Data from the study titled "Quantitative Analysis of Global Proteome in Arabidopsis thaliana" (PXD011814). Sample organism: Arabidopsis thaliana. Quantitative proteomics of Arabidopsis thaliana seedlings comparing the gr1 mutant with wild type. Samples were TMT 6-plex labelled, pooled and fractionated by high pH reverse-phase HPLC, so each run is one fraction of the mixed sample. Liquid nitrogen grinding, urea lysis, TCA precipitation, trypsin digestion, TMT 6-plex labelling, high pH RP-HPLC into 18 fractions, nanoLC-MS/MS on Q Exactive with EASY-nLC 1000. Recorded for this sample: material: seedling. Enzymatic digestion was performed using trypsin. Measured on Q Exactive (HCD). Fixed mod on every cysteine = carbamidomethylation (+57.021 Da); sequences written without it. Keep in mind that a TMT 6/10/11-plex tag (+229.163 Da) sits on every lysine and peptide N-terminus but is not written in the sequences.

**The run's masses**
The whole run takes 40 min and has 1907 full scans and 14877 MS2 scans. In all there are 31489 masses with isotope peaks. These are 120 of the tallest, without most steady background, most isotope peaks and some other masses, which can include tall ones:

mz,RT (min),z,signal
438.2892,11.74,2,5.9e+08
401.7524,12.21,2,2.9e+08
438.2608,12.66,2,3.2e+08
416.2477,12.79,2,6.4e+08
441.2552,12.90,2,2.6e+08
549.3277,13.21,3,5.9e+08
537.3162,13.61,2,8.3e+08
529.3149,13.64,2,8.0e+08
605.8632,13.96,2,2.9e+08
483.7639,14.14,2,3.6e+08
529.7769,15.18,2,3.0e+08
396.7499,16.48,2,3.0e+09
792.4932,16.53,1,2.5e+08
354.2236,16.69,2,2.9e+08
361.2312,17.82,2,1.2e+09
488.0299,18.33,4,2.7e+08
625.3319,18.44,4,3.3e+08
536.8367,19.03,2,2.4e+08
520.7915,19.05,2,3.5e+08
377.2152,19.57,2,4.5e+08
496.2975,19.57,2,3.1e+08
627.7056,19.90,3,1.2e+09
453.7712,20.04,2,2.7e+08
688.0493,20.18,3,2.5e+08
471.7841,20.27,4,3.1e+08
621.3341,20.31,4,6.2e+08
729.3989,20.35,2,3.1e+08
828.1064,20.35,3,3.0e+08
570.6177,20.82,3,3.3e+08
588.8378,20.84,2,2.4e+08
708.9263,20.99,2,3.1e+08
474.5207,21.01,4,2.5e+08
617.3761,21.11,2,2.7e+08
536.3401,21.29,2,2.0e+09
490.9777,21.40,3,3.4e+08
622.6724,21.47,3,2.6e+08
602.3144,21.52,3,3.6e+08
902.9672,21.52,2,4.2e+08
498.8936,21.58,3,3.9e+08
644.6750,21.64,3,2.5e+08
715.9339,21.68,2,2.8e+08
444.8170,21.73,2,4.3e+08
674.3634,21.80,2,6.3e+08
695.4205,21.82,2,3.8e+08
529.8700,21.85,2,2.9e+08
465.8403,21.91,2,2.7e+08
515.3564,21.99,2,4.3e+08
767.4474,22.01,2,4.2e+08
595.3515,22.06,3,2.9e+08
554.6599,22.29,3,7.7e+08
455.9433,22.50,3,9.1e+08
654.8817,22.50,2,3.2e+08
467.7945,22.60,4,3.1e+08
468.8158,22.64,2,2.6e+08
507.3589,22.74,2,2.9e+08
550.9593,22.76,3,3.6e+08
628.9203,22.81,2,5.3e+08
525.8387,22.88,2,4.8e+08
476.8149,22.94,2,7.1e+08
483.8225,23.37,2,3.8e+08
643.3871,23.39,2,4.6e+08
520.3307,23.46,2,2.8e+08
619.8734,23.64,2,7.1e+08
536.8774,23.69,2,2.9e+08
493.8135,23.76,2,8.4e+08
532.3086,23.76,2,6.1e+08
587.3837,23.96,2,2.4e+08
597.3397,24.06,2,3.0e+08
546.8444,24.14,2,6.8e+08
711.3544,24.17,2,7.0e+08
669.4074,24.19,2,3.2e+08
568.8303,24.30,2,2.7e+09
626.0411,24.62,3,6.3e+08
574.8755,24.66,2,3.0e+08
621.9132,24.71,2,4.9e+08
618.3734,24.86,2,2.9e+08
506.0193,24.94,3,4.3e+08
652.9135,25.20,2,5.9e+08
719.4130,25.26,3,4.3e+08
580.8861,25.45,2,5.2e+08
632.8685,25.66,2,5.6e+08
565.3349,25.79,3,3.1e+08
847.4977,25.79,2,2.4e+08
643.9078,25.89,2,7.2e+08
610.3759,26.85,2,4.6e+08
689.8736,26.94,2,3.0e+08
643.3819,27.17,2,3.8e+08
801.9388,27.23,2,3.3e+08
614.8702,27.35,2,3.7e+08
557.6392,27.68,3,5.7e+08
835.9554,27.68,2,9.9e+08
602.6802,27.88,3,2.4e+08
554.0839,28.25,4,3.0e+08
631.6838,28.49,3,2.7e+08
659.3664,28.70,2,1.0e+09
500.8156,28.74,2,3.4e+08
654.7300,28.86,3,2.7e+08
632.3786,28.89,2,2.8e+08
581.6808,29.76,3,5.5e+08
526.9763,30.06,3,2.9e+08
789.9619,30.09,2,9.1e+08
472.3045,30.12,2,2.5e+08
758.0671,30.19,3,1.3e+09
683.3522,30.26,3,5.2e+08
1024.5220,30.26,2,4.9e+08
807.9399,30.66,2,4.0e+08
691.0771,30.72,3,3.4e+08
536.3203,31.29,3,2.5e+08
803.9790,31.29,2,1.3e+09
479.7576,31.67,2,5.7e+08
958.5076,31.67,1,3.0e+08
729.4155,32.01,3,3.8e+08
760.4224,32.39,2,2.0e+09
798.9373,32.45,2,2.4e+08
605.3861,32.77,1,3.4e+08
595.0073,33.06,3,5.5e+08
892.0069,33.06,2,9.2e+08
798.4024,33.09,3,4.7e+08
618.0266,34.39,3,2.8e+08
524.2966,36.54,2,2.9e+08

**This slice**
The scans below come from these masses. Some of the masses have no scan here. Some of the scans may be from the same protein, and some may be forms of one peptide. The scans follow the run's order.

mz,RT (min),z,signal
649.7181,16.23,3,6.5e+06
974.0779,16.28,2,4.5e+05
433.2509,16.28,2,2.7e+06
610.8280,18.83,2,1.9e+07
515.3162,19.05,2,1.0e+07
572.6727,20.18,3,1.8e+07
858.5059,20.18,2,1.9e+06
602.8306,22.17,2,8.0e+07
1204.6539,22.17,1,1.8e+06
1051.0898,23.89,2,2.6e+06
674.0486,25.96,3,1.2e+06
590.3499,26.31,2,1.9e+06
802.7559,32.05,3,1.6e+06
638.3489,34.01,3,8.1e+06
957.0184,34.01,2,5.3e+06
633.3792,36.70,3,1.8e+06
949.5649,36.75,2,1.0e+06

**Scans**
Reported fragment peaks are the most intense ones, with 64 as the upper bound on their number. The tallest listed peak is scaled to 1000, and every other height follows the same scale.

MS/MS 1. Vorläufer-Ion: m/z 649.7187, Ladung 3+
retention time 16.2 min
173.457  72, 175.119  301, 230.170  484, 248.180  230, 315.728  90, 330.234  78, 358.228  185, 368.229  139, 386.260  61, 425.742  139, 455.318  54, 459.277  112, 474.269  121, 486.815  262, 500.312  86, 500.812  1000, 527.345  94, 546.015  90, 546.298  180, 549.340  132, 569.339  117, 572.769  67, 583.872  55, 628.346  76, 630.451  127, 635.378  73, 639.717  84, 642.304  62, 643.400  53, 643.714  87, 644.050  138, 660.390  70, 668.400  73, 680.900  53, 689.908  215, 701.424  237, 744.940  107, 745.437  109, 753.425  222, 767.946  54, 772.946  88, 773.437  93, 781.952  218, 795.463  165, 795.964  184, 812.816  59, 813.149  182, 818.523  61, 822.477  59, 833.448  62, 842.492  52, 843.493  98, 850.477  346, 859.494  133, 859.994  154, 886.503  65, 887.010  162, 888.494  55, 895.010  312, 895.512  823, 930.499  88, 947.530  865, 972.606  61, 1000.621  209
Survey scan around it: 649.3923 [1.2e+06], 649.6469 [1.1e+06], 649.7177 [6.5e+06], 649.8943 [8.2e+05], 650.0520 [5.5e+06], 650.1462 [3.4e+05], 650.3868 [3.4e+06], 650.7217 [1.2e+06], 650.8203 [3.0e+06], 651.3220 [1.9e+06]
Hits:
#1 QTSPKPPPSPSPLR, 0.99
Marked peaks:
- y1, 175.119
- tag ion, 230.170
- a1, 330.234
- b1, 358.228
- y3-NH3, 368.229
- y8(2+), 425.742
- PK internal, 455.318
- b2, 459.277
- y9(2+), 474.269
- b5(2+), 500.812
- b6(2+), 549.340
- y5, 569.339
- TSPK internal, 643.400
- precursor-H2O(3+), 643.714
- precursor-H2O(3+) isotope, 644.050
- b9-H2O(2+), 680.900
- b9(2+), 689.908
- y11(2+), 701.424
- y12(2+), 744.940
- y12(2+) isotope, 745.437
- y7, 753.425
- b11-H2O(2+), 772.946
- b11-NH3(2+), 773.437
- b11(2+), 781.952
- y13(2+), 795.463
- y13(2+) isotope, 795.964
- y8-NH3, 833.448
- y8, 850.477
- b13(2+), 887.010
- y9-NH3, 930.499
- y9, 947.530
- b5, 1000.621

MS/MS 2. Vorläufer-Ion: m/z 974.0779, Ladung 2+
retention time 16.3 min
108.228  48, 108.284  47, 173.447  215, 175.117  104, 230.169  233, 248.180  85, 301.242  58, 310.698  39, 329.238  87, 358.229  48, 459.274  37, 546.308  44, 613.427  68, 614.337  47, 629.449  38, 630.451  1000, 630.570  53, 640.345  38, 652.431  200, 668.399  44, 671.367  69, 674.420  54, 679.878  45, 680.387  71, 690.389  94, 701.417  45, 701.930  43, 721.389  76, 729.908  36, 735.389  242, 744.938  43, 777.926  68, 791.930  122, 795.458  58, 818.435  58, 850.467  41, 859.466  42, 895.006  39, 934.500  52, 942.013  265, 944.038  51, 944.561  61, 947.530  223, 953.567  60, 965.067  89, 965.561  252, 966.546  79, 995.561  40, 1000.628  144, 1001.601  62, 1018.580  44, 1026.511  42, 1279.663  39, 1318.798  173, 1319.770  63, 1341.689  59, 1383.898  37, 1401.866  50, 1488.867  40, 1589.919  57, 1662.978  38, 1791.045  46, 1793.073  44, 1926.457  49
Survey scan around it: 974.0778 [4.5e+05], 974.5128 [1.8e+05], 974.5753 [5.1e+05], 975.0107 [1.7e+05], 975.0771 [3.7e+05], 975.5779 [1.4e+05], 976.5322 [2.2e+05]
Same neutral mass as scan 1, in a different charge state and at about the same time. Shared peaks include that scan's b2, b5, y1, y8, y9, y11(2+), y12(2+) and y13(2+).
Hits:
#1 QTSPKPPPSPSPLR, 0.90
Marked peaks:
- y1, 175.117
- tag ion, 230.169
- b1, 358.229
- b2, 459.274
- b3, 546.308
- y11(2+), 701.417
- b10-NH3(2+), 729.908
- y12(2+), 744.938
- y13(2+), 795.458
- y8, 850.467
- y9, 947.530
- precursor-H2O(2+), 965.067
- precursor-NH3(2+), 965.561
- b5, 1000.628
- y11, 1401.866
- y12, 1488.867
- y13, 1589.919

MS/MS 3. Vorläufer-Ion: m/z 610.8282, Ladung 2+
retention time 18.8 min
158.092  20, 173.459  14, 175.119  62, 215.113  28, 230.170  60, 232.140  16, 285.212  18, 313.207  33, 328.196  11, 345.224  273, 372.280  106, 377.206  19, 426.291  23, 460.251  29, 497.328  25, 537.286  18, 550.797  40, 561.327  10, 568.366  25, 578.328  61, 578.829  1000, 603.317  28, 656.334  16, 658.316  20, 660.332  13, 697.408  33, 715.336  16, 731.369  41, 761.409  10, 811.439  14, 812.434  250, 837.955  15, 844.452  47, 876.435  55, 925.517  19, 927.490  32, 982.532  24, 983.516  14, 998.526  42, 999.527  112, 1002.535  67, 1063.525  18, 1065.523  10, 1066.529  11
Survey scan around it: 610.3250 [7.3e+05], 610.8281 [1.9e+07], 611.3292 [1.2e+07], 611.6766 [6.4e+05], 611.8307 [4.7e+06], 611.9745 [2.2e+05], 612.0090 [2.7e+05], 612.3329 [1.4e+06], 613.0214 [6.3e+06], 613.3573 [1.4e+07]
Hits:
#1 M(ox)IAAEDIGR, 0.99
Marked peaks:
- y1-NH3, 158.092
- y1, 175.119
- y2-NH3, 215.113
- tag ion, 230.170
- y2, 232.140
- y3-NH3, 328.196
- y3, 345.224
- b1, 377.206
- b2-CH4SO, 426.291
- y4, 460.251
- b3-CH4SO, 497.328
- b3, 561.327
- b4-CH4SO, 568.366
- precursor-CH4SO(2+), 578.829
- y6, 660.332
- b5-CH4SO, 697.408
- y7, 731.369
- b5, 761.409
- b6-CH4SO, 812.434
- y8, 844.452
- b6, 876.435
- b7-CH4SO, 925.517

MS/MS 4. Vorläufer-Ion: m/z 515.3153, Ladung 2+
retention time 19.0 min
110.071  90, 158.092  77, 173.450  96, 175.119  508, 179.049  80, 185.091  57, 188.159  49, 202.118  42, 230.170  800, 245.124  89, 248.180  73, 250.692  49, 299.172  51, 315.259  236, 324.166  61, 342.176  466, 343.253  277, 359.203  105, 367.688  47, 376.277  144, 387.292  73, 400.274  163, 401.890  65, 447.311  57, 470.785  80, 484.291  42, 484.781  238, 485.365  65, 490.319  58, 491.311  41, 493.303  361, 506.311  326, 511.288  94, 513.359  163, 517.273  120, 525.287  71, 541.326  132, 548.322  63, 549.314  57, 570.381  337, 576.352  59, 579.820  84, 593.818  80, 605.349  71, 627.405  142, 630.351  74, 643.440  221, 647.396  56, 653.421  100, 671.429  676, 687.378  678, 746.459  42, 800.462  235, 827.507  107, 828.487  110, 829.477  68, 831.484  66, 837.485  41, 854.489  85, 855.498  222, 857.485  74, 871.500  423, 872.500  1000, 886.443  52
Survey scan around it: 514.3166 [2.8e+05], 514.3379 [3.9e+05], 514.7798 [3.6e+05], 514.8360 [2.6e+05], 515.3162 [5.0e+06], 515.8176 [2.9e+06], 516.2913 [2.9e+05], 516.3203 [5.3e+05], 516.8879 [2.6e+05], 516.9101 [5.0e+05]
Hits:
#1 IGLGTPSR, 0.99
Marked peaks:
- y1-NH3, 158.092
- y1, 175.119
- PS internal, 185.091
- tag ion, 230.170
- y2-NH3, 245.124
- a1, 315.259
- y3-NH3, 342.176
- b1, 343.253
- y3, 359.203
- b2, 400.274
- a3, 485.365
- precursor-H2O(2+), 506.311
- b3, 513.359
- y5, 517.273
- b4, 570.381
- y6, 630.351
- b5-H2O, 653.421
- b5, 671.429
- y7, 687.378

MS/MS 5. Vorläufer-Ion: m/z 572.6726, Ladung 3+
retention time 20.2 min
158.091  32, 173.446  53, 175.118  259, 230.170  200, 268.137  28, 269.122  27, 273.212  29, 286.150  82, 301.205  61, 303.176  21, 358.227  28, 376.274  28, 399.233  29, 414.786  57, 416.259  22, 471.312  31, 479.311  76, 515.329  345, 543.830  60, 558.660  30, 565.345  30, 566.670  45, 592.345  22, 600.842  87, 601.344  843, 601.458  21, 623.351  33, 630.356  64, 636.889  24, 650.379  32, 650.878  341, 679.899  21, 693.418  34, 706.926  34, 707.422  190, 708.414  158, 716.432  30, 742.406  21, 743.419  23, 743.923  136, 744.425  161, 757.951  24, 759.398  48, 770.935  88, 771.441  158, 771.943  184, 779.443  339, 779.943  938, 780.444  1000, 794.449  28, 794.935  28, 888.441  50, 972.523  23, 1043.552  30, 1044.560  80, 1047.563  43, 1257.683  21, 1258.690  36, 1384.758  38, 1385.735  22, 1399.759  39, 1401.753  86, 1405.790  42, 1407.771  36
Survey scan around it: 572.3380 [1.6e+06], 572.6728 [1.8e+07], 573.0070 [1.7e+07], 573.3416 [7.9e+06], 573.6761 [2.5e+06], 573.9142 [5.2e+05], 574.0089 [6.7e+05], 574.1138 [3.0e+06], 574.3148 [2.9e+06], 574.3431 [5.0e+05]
Hits:
#1 AGLKEEDVLQR, 0.99
Marked peaks:
- y1-NH3, 158.091
- y1, 175.118
- tag ion, 230.170
- a1, 273.212
- y2-NH3, 286.150
- b1, 301.205
- y2, 303.176
- b2, 358.227
- y3-NH3, 399.233
- b4(2+), 414.786
- y3, 416.259
- b3, 471.312
- b5(2+), 479.311
- y4, 515.329
- b6(2+), 543.830
- precursor-H2O(3+), 566.670
- b7-H2O(2+), 592.345
- b7(2+), 601.344
- y8(2+), 623.351
- y5, 630.356
- b8(2+), 650.878
- y9(2+), 679.899
- b9(2+), 707.422
- y10(2+), 708.414
- y6, 759.398
- b10(2+), 771.441
- b10(2+) isotope, 771.943
- y7, 888.441

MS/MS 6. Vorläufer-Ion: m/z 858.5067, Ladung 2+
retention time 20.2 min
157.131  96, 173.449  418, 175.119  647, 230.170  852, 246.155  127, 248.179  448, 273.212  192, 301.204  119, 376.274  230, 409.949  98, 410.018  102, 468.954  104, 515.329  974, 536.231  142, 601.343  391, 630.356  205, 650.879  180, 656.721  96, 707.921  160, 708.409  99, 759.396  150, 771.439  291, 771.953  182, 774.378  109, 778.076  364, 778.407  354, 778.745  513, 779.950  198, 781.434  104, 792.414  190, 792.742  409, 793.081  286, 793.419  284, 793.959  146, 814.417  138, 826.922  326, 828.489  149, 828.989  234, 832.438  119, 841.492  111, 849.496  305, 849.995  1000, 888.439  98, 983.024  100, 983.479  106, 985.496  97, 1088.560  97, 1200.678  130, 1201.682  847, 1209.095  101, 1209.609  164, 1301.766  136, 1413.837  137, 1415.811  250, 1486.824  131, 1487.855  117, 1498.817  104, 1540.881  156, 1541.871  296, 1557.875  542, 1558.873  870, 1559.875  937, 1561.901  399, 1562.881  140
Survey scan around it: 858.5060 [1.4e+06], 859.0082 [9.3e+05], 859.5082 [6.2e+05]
The same neutral mass as scan 5, at another charge and at about the same time. The peaks in common include scan 5's b8(2+), b10(2+), y1, y4, y5, y6, y7 and y10(2+).
Hits:
#1 AGLKEEDVLQR, 0.99
Marked peaks:
- y1, 175.119
- tag ion, 230.170
- a1, 273.212
- b1, 301.204
- y4, 515.329
- b7(2+), 601.343
- y5, 630.356
- b8(2+), 650.879
- y10(2+), 708.409
- y6, 759.396
- b10(2+), 771.439
- precursor-H2O(2+), 849.496
- precursor-NH3(2+), 849.995
- y7, 888.439
- b7, 1201.682
- b9, 1413.837
- y10, 1415.811
- b10, 1541.871

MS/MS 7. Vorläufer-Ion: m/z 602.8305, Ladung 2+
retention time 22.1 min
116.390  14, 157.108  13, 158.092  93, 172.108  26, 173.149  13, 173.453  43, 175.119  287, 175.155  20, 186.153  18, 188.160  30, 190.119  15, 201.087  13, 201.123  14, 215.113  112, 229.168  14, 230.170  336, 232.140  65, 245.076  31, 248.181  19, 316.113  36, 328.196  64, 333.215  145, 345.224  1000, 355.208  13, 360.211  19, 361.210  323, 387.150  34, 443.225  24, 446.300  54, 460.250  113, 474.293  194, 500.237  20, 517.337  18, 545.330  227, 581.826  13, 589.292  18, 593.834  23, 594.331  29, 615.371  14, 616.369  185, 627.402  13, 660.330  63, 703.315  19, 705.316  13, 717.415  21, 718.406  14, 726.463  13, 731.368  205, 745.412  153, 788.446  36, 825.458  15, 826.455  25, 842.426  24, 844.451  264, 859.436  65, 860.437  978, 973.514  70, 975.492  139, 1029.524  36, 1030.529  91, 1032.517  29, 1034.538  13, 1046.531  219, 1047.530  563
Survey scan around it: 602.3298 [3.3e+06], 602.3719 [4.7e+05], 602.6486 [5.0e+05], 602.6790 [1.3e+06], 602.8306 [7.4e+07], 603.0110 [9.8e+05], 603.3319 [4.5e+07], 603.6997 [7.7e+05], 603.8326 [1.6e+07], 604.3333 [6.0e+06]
Relative to scan 3, the neutral mass is about 16.00 Da lighter. Shared peaks include that scan's y1, y2, y3, y4, y6, y7 and y8. Moved by the same mass: that scan's b1 to 361.210, b3 to 545.330, b5 to 745.412, b6 to 860.437.
Hits:
#1 MIAAEDIGR, 0.99
Marked peaks:
- y1-H2O, 157.108
- y1-NH3, 158.092
- y1, 175.119
- AE internal, 201.087
- y2-NH3, 215.113
- tag ion, 230.170
- y2, 232.140
- ED internal, 245.076
- AED internal, 316.113
- y3-NH3, 328.196
- a1, 333.215
- y3, 345.224
- b1, 361.210
- AAED internal, 387.150
- y4-NH3, 443.225
- a2, 446.300
- y4, 460.250
- b2, 474.293
- a3, 517.337
- b3, 545.330
- y5, 589.292
- b4, 616.369
- y6, 660.330
- a5, 717.415
- y7, 731.368
- b5, 745.412
- b6-H2O, 842.426
- y8, 844.451
- b6, 860.437
- b7, 973.514

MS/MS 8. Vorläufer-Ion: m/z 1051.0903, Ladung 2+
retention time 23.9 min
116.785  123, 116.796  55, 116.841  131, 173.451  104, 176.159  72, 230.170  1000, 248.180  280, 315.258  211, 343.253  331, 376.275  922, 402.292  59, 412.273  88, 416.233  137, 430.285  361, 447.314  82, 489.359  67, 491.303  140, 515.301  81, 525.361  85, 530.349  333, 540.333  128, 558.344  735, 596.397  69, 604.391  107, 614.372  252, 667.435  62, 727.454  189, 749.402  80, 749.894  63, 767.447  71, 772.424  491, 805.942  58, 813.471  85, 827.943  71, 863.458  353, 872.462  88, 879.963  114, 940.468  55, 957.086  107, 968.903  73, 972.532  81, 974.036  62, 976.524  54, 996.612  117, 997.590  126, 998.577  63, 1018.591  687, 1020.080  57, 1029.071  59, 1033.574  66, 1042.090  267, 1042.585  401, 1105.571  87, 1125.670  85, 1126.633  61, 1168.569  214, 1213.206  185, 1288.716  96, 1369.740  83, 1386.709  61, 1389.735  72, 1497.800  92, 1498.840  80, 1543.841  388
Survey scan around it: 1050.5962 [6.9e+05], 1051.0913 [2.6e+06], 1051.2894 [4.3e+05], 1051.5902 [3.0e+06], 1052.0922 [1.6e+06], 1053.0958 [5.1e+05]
Hits:
#1 M(ox)VLAASGVEHEELLK as its M+1 isotope, 0.45
#2 other, 0.55
Marked peaks:
- tag ion, 230.170
- y1, 376.275
- b2-CH4SO, 412.273
- y2, 489.359
- b3-CH4SO, 525.361
- b4-CH4SO, 596.397
- b5-CH4SO, 667.435
- y6, 997.590
- precursor-CH4SO(2+), 1018.591
- precursor-NH3(2+), 1042.090
- precursor-NH3(2+) isotope, 1042.585
- y7, 1126.633
- y10, 1369.740

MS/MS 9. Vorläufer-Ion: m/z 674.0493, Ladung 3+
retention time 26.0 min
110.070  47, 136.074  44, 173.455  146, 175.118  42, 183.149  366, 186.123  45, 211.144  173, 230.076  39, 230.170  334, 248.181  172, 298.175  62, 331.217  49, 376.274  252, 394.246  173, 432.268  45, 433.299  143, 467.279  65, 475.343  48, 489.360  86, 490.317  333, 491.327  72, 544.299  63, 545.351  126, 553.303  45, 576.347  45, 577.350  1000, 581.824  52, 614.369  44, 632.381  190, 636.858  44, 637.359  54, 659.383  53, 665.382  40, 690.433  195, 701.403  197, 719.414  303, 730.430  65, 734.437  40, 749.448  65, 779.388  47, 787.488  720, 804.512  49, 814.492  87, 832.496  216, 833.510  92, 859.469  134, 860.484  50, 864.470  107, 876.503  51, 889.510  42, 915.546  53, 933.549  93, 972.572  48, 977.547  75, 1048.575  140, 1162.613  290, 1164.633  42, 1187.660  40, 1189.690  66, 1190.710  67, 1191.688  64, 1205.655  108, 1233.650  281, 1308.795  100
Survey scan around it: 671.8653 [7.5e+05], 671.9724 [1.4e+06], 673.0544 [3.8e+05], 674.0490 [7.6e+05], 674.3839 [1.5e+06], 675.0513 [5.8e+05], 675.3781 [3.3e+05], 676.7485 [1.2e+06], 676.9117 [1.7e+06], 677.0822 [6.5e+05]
Hits:
#1 TTLSSLTDGGAPISGGK, 0.99
Marked peaks:
- PI-CO internal, 183.149
- PI internal, 211.144
- DGG internal, 230.076
- tag ion, 230.170
- PIS internal, 298.175
- b1, 331.217
- y1, 376.274
- y6(2+), 394.246
- b2, 432.268
- y2, 433.299
- y3, 490.317
- y10(2+), 544.299
- b3, 545.351
- y4, 577.350
- b4-H2O, 614.369
- b4, 632.381
- y5, 690.433
- b5-H2O, 701.403
- b5, 719.414
- y6, 787.488
- b6-H2O, 814.492
- b6, 832.496
- y8, 915.546
- b7, 933.549
- y9, 972.572
- b8, 1048.575
- b10, 1162.613
- a11, 1205.655
- b11, 1233.650

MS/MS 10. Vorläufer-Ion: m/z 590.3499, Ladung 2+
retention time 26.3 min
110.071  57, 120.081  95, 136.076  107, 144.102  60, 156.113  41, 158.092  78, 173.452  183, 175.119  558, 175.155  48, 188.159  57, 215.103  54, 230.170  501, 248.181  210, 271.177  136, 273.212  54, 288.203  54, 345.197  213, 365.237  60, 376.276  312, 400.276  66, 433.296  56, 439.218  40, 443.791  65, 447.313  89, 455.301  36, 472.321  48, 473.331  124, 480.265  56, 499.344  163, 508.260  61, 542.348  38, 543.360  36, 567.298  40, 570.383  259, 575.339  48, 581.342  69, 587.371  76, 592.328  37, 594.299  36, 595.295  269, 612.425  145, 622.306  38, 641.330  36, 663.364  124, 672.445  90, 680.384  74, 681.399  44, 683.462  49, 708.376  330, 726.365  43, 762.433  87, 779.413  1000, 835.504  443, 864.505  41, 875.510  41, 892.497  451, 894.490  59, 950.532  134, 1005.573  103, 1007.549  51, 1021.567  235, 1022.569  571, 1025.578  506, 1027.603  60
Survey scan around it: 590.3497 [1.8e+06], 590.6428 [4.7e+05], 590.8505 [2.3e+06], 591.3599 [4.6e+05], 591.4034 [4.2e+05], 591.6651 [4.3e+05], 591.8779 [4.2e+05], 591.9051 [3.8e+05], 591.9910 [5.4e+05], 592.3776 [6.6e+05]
Hits:
#1 DYSIAIIR, 0.99
Marked peaks:
- imm(Y), 136.076
- y1-NH3, 158.092
- y1, 175.119
- tag ion, 230.170
- y2-NH3, 271.177
- y2, 288.203
- b1, 345.197
- y4-NH3, 455.301
- y4, 472.321
- a2, 480.265
- b2, 508.260
- a3, 567.298
- precursor-H2O(2+), 581.342
- b3, 595.295
- y6, 672.445
- a4, 680.384
- b4, 708.376
- b5, 779.413
- y7, 835.504
- a6, 864.505
- b6, 892.497
- b7, 1005.573

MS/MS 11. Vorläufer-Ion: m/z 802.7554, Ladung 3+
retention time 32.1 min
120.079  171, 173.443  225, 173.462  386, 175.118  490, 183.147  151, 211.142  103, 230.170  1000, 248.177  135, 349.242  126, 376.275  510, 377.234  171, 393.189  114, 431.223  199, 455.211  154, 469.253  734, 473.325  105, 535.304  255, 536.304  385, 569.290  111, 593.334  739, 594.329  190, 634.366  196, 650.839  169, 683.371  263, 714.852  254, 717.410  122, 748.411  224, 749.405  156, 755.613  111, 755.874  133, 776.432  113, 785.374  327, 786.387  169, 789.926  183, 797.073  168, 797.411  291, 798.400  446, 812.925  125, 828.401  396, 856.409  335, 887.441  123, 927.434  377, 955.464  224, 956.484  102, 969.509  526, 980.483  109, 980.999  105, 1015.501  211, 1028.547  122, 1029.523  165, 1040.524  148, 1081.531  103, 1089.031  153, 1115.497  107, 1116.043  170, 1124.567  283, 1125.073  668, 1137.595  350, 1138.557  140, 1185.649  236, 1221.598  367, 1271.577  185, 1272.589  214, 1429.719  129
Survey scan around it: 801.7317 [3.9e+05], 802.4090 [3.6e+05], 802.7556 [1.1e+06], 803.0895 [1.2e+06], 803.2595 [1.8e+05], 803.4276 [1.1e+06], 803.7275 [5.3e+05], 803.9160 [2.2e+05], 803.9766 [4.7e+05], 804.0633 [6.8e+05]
Hits:
#1 FASVNTQEDKPFDFFR, 0.99
Marked peaks:
- imm(F), 120.079
- y1, 175.118
- tag ion, 230.170
- a1, 349.242
- b1, 377.234
- y3, 469.253
- b3, 535.304
- y7(2+), 593.334
- b4, 634.366
- y8(2+), 650.839
- DKPF internal, 717.410
- b5, 748.411
- b10(2+), 789.926
- precursor-NH3(3+), 797.073
- precursor-NH3(3+) isotope, 797.411
- y6, 828.401
- b13(2+), 969.509
- y15(2+), 1015.501
- y7, 1185.649
- b9, 1221.598
- y9, 1429.719

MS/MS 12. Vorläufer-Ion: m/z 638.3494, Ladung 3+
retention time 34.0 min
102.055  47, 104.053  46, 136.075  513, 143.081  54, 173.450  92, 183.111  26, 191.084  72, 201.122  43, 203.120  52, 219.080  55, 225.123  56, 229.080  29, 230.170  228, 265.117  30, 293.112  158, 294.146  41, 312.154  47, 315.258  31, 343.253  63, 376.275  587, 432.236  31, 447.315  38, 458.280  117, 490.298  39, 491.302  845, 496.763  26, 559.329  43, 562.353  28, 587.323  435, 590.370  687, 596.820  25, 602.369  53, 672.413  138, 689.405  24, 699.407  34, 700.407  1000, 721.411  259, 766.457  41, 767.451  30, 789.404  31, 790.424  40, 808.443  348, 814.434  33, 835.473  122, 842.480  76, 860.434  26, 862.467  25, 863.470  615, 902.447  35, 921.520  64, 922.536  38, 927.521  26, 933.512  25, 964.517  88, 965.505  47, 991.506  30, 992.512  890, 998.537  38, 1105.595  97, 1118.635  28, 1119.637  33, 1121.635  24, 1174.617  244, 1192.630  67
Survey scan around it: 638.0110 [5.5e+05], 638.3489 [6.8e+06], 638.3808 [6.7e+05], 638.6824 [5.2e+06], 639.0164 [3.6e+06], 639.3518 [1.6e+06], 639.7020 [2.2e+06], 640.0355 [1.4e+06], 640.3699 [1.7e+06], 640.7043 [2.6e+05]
Hits:
#1 IDEIYELSMVDK, 0.99
Marked peaks:
- imm(E), 102.055
- imm(M), 104.053
- imm(Y), 136.075
- LS-H2O internal, 183.111
- SM-CO internal, 191.084
- LS internal, 201.122
- SM internal, 219.080
- tag ion, 230.170
- YE-CO internal, 265.117
- YE internal, 293.112
- a1, 315.258
- b1, 343.253
- y1, 376.275
- b2, 458.280
- y2, 491.302
- a3, 559.329
- b3, 587.323
- y3, 590.370
- a4, 672.413
- b4, 700.407
- y4, 721.411
- y5-H2O, 790.424
- y5, 808.443
- a5, 835.473
- b5, 863.470
- y6, 921.520
- a6, 964.517
- b6, 992.512
- b7, 1105.595
- b8-H2O, 1174.617
- b8, 1192.630

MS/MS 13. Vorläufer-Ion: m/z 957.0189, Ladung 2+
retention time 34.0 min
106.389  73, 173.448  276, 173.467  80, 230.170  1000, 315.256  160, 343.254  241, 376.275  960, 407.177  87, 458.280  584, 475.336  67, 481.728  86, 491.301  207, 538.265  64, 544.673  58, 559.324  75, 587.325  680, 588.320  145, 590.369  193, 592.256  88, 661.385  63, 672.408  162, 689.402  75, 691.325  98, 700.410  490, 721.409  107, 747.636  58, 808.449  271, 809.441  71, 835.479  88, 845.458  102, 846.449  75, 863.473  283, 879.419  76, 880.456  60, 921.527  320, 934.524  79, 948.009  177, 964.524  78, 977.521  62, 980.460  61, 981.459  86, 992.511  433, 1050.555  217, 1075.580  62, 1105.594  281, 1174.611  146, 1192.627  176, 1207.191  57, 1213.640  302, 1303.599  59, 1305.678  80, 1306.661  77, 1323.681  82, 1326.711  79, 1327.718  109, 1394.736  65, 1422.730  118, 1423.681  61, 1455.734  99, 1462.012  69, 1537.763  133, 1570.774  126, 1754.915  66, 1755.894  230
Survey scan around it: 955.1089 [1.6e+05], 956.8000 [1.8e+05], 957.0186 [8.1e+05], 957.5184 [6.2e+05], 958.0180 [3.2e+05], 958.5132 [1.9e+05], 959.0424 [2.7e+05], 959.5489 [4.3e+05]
The same neutral mass as scan 12, in a different charge state and at about the same time. The peaks in common include that scan's b7, b8, y1, y2, y3, y4, y5 and y6.
Hits:
#1 IDEIYELSMVDK, 0.99
Marked peaks:
- tag ion, 230.170
- a1, 315.256
- b1, 343.254
- y1, 376.275
- b2, 458.280
- y2, 491.301
- a3, 559.324
- b3, 587.325
- y3, 590.369
- a4, 672.408
- b4, 700.410
- y4, 721.409
- y5, 808.449
- a5, 835.479
- b5-H2O, 845.458
- b5, 863.473
- y6, 921.527
- precursor-H2O(2+), 948.009
- b6, 992.511
- y7, 1050.555
- b7, 1105.594
- b8-H2O, 1174.611
- b8, 1192.627
- y8, 1213.640
- b9, 1323.681
- y9, 1326.711
- y9 isotope, 1327.718
- a10, 1394.736
- b10, 1422.730
- y10, 1455.734
- b11, 1537.763
- y11, 1570.774

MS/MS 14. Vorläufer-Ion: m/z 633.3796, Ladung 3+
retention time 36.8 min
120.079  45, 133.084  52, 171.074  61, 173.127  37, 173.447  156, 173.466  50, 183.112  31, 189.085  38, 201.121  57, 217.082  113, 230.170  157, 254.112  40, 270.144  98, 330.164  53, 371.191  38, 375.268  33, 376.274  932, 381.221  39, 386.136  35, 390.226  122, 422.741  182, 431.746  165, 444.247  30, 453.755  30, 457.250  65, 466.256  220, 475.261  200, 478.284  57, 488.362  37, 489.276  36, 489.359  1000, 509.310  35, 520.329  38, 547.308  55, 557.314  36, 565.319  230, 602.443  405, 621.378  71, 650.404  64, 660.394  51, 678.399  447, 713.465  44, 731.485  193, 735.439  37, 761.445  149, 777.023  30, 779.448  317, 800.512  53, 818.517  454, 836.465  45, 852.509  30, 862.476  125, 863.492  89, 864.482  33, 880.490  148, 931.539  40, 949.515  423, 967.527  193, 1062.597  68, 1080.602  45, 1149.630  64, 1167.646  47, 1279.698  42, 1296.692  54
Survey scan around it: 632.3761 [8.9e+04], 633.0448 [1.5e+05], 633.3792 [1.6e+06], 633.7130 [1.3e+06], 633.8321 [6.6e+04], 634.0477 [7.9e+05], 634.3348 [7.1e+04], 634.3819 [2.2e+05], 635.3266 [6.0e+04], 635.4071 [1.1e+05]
Hits:
#1 FTSLTTSLSELLK, 0.99
Marked peaks:
- imm(F), 120.079
- TS-H2O internal, 171.074
- SL-CO internal, 173.127
- SL-H2O internal, 183.112
- TS internal, 189.085
- SL internal, 201.121
- SE internal, 217.082
- tag ion, 230.170
- LSE internal, 330.164
- y1, 376.274
- b2, 478.284
- y2, 489.359
- b3-H2O, 547.308
- b3, 565.319
- y3, 602.443
- a4, 650.404
- b4-H2O, 660.394
- b4, 678.399
- y4-H2O, 713.465
- y4, 731.485
- y12(2+), 761.445
- b5, 779.448
- y5-H2O, 800.512
- y5, 818.517
- b6-H2O, 862.476
- b6, 880.490
- b7-H2O, 949.515
- b7, 967.527
- b8-H2O, 1062.597
- b8, 1080.602
- b9-H2O, 1149.630
- b9, 1167.646
- b10, 1296.692

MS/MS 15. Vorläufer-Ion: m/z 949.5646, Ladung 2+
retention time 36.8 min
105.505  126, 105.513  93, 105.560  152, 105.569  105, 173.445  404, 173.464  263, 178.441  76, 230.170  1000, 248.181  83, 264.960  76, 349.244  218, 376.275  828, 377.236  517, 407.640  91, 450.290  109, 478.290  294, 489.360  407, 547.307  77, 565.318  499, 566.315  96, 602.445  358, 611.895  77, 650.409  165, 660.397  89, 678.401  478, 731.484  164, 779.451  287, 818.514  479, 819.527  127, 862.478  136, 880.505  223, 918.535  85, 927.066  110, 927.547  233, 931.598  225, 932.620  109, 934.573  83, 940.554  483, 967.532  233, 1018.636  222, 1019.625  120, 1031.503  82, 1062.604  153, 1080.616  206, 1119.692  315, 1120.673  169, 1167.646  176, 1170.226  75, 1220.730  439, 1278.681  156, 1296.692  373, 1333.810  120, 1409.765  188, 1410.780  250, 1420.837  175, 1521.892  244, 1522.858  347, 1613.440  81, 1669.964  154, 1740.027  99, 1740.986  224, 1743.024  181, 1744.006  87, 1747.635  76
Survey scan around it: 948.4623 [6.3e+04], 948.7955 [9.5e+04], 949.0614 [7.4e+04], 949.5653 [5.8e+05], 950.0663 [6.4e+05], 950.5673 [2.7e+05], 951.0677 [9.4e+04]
Same neutral mass as scan 14, in a different charge state and at about the same time. Recurring here: scan 14's b8, b9, b10, y1, y2, y3, y4 and y5.
Hits:
#1 FTSLTTSLSELLK, 0.99
Marked peaks:
- tag ion, 230.170
- a1, 349.244
- y1, 376.275
- b1, 377.236
- a2, 450.290
- b2, 478.290
- y2, 489.360
- b3-H2O, 547.307
- b3, 565.318
- y3, 602.445
- a4, 650.409
- b4-H2O, 660.397
- b4, 678.401
- y4, 731.484
- b5, 779.451
- y5, 818.514
- b6-H2O, 862.478
- b6, 880.505
- y6, 931.598
- precursor-H2O(2+), 940.554
- b7, 967.532
- y7, 1018.636
- b8-H2O, 1062.604
- b8, 1080.616
- y8, 1119.692
- b9, 1167.646
- y9, 1220.730
- b10-H2O, 1278.681
- b10, 1296.692
- y10, 1333.810
- b11, 1409.765
- b11 isotope, 1410.780
- y11, 1420.837
- y12, 1521.892
- b12, 1522.858

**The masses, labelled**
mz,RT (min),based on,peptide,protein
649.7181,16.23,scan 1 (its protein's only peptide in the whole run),QTSPKPPPSPSPLR,UXS5 (rests on one peptide)
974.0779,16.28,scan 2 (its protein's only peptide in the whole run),QTSPKPPPSPSPLR,UXS5 (rests on one peptide)
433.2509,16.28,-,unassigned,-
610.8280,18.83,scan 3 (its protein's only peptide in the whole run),M(ox)IAAEDIGR,MPPalpha1 (or a close relative) (rests on one peptide)
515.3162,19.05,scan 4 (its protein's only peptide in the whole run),IGLGTPSR,Eukaryotic aspartyl protease family protein (Q9M8R6) (rests on one peptide)
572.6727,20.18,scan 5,AGLKEEDVLQR,SYCO
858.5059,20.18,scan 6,AGLKEEDVLQR,SYCO
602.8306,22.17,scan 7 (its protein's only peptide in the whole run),MIAAEDIGR,MPPalpha1 (or a close relative) (rests on one peptide)
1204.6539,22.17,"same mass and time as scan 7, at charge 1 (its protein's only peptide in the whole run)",MIAAEDIGR,MPPalpha1 (or a close relative) (rests on one peptide)
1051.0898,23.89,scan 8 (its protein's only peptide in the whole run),M(ox)VLAASGVEHEELLK as its M+1 isotope (only a guess),"MPPalpha1, if the peptide is right (rests on one peptide)"
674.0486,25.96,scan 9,TTLSSLTDGGAPISGGK,SYCO
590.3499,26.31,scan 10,DYSIAIIR,CARB
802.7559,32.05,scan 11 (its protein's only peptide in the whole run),FASVNTQEDKPFDFFR,SAMC1 (rests on one peptide)
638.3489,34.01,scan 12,IDEIYELSMVDK,CARB
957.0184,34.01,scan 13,IDEIYELSMVDK,CARB
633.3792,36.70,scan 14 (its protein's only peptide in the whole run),FTSLTTSLSELLK,NAI2 (rests on one peptide)
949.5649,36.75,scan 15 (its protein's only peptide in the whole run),FTSLTTSLSELLK,NAI2 (rests on one peptide)

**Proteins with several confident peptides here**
- Scans 5, 6 and 9: 2 peptides of Cysteine--tRNA ligase, chloroplastic/mitochondrial (SYCO, F4IPY2). These scans cover residues 47-63 and 498-508 of its 563 residues.
- Scans 10, 12 and 13: 2 peptides of Carbamoyl phosphate synthase arginine-specific large chain, chloroplastic (CARB, Q42601). These scans cover residues 358-365 and 540-551 of its 1187 residues.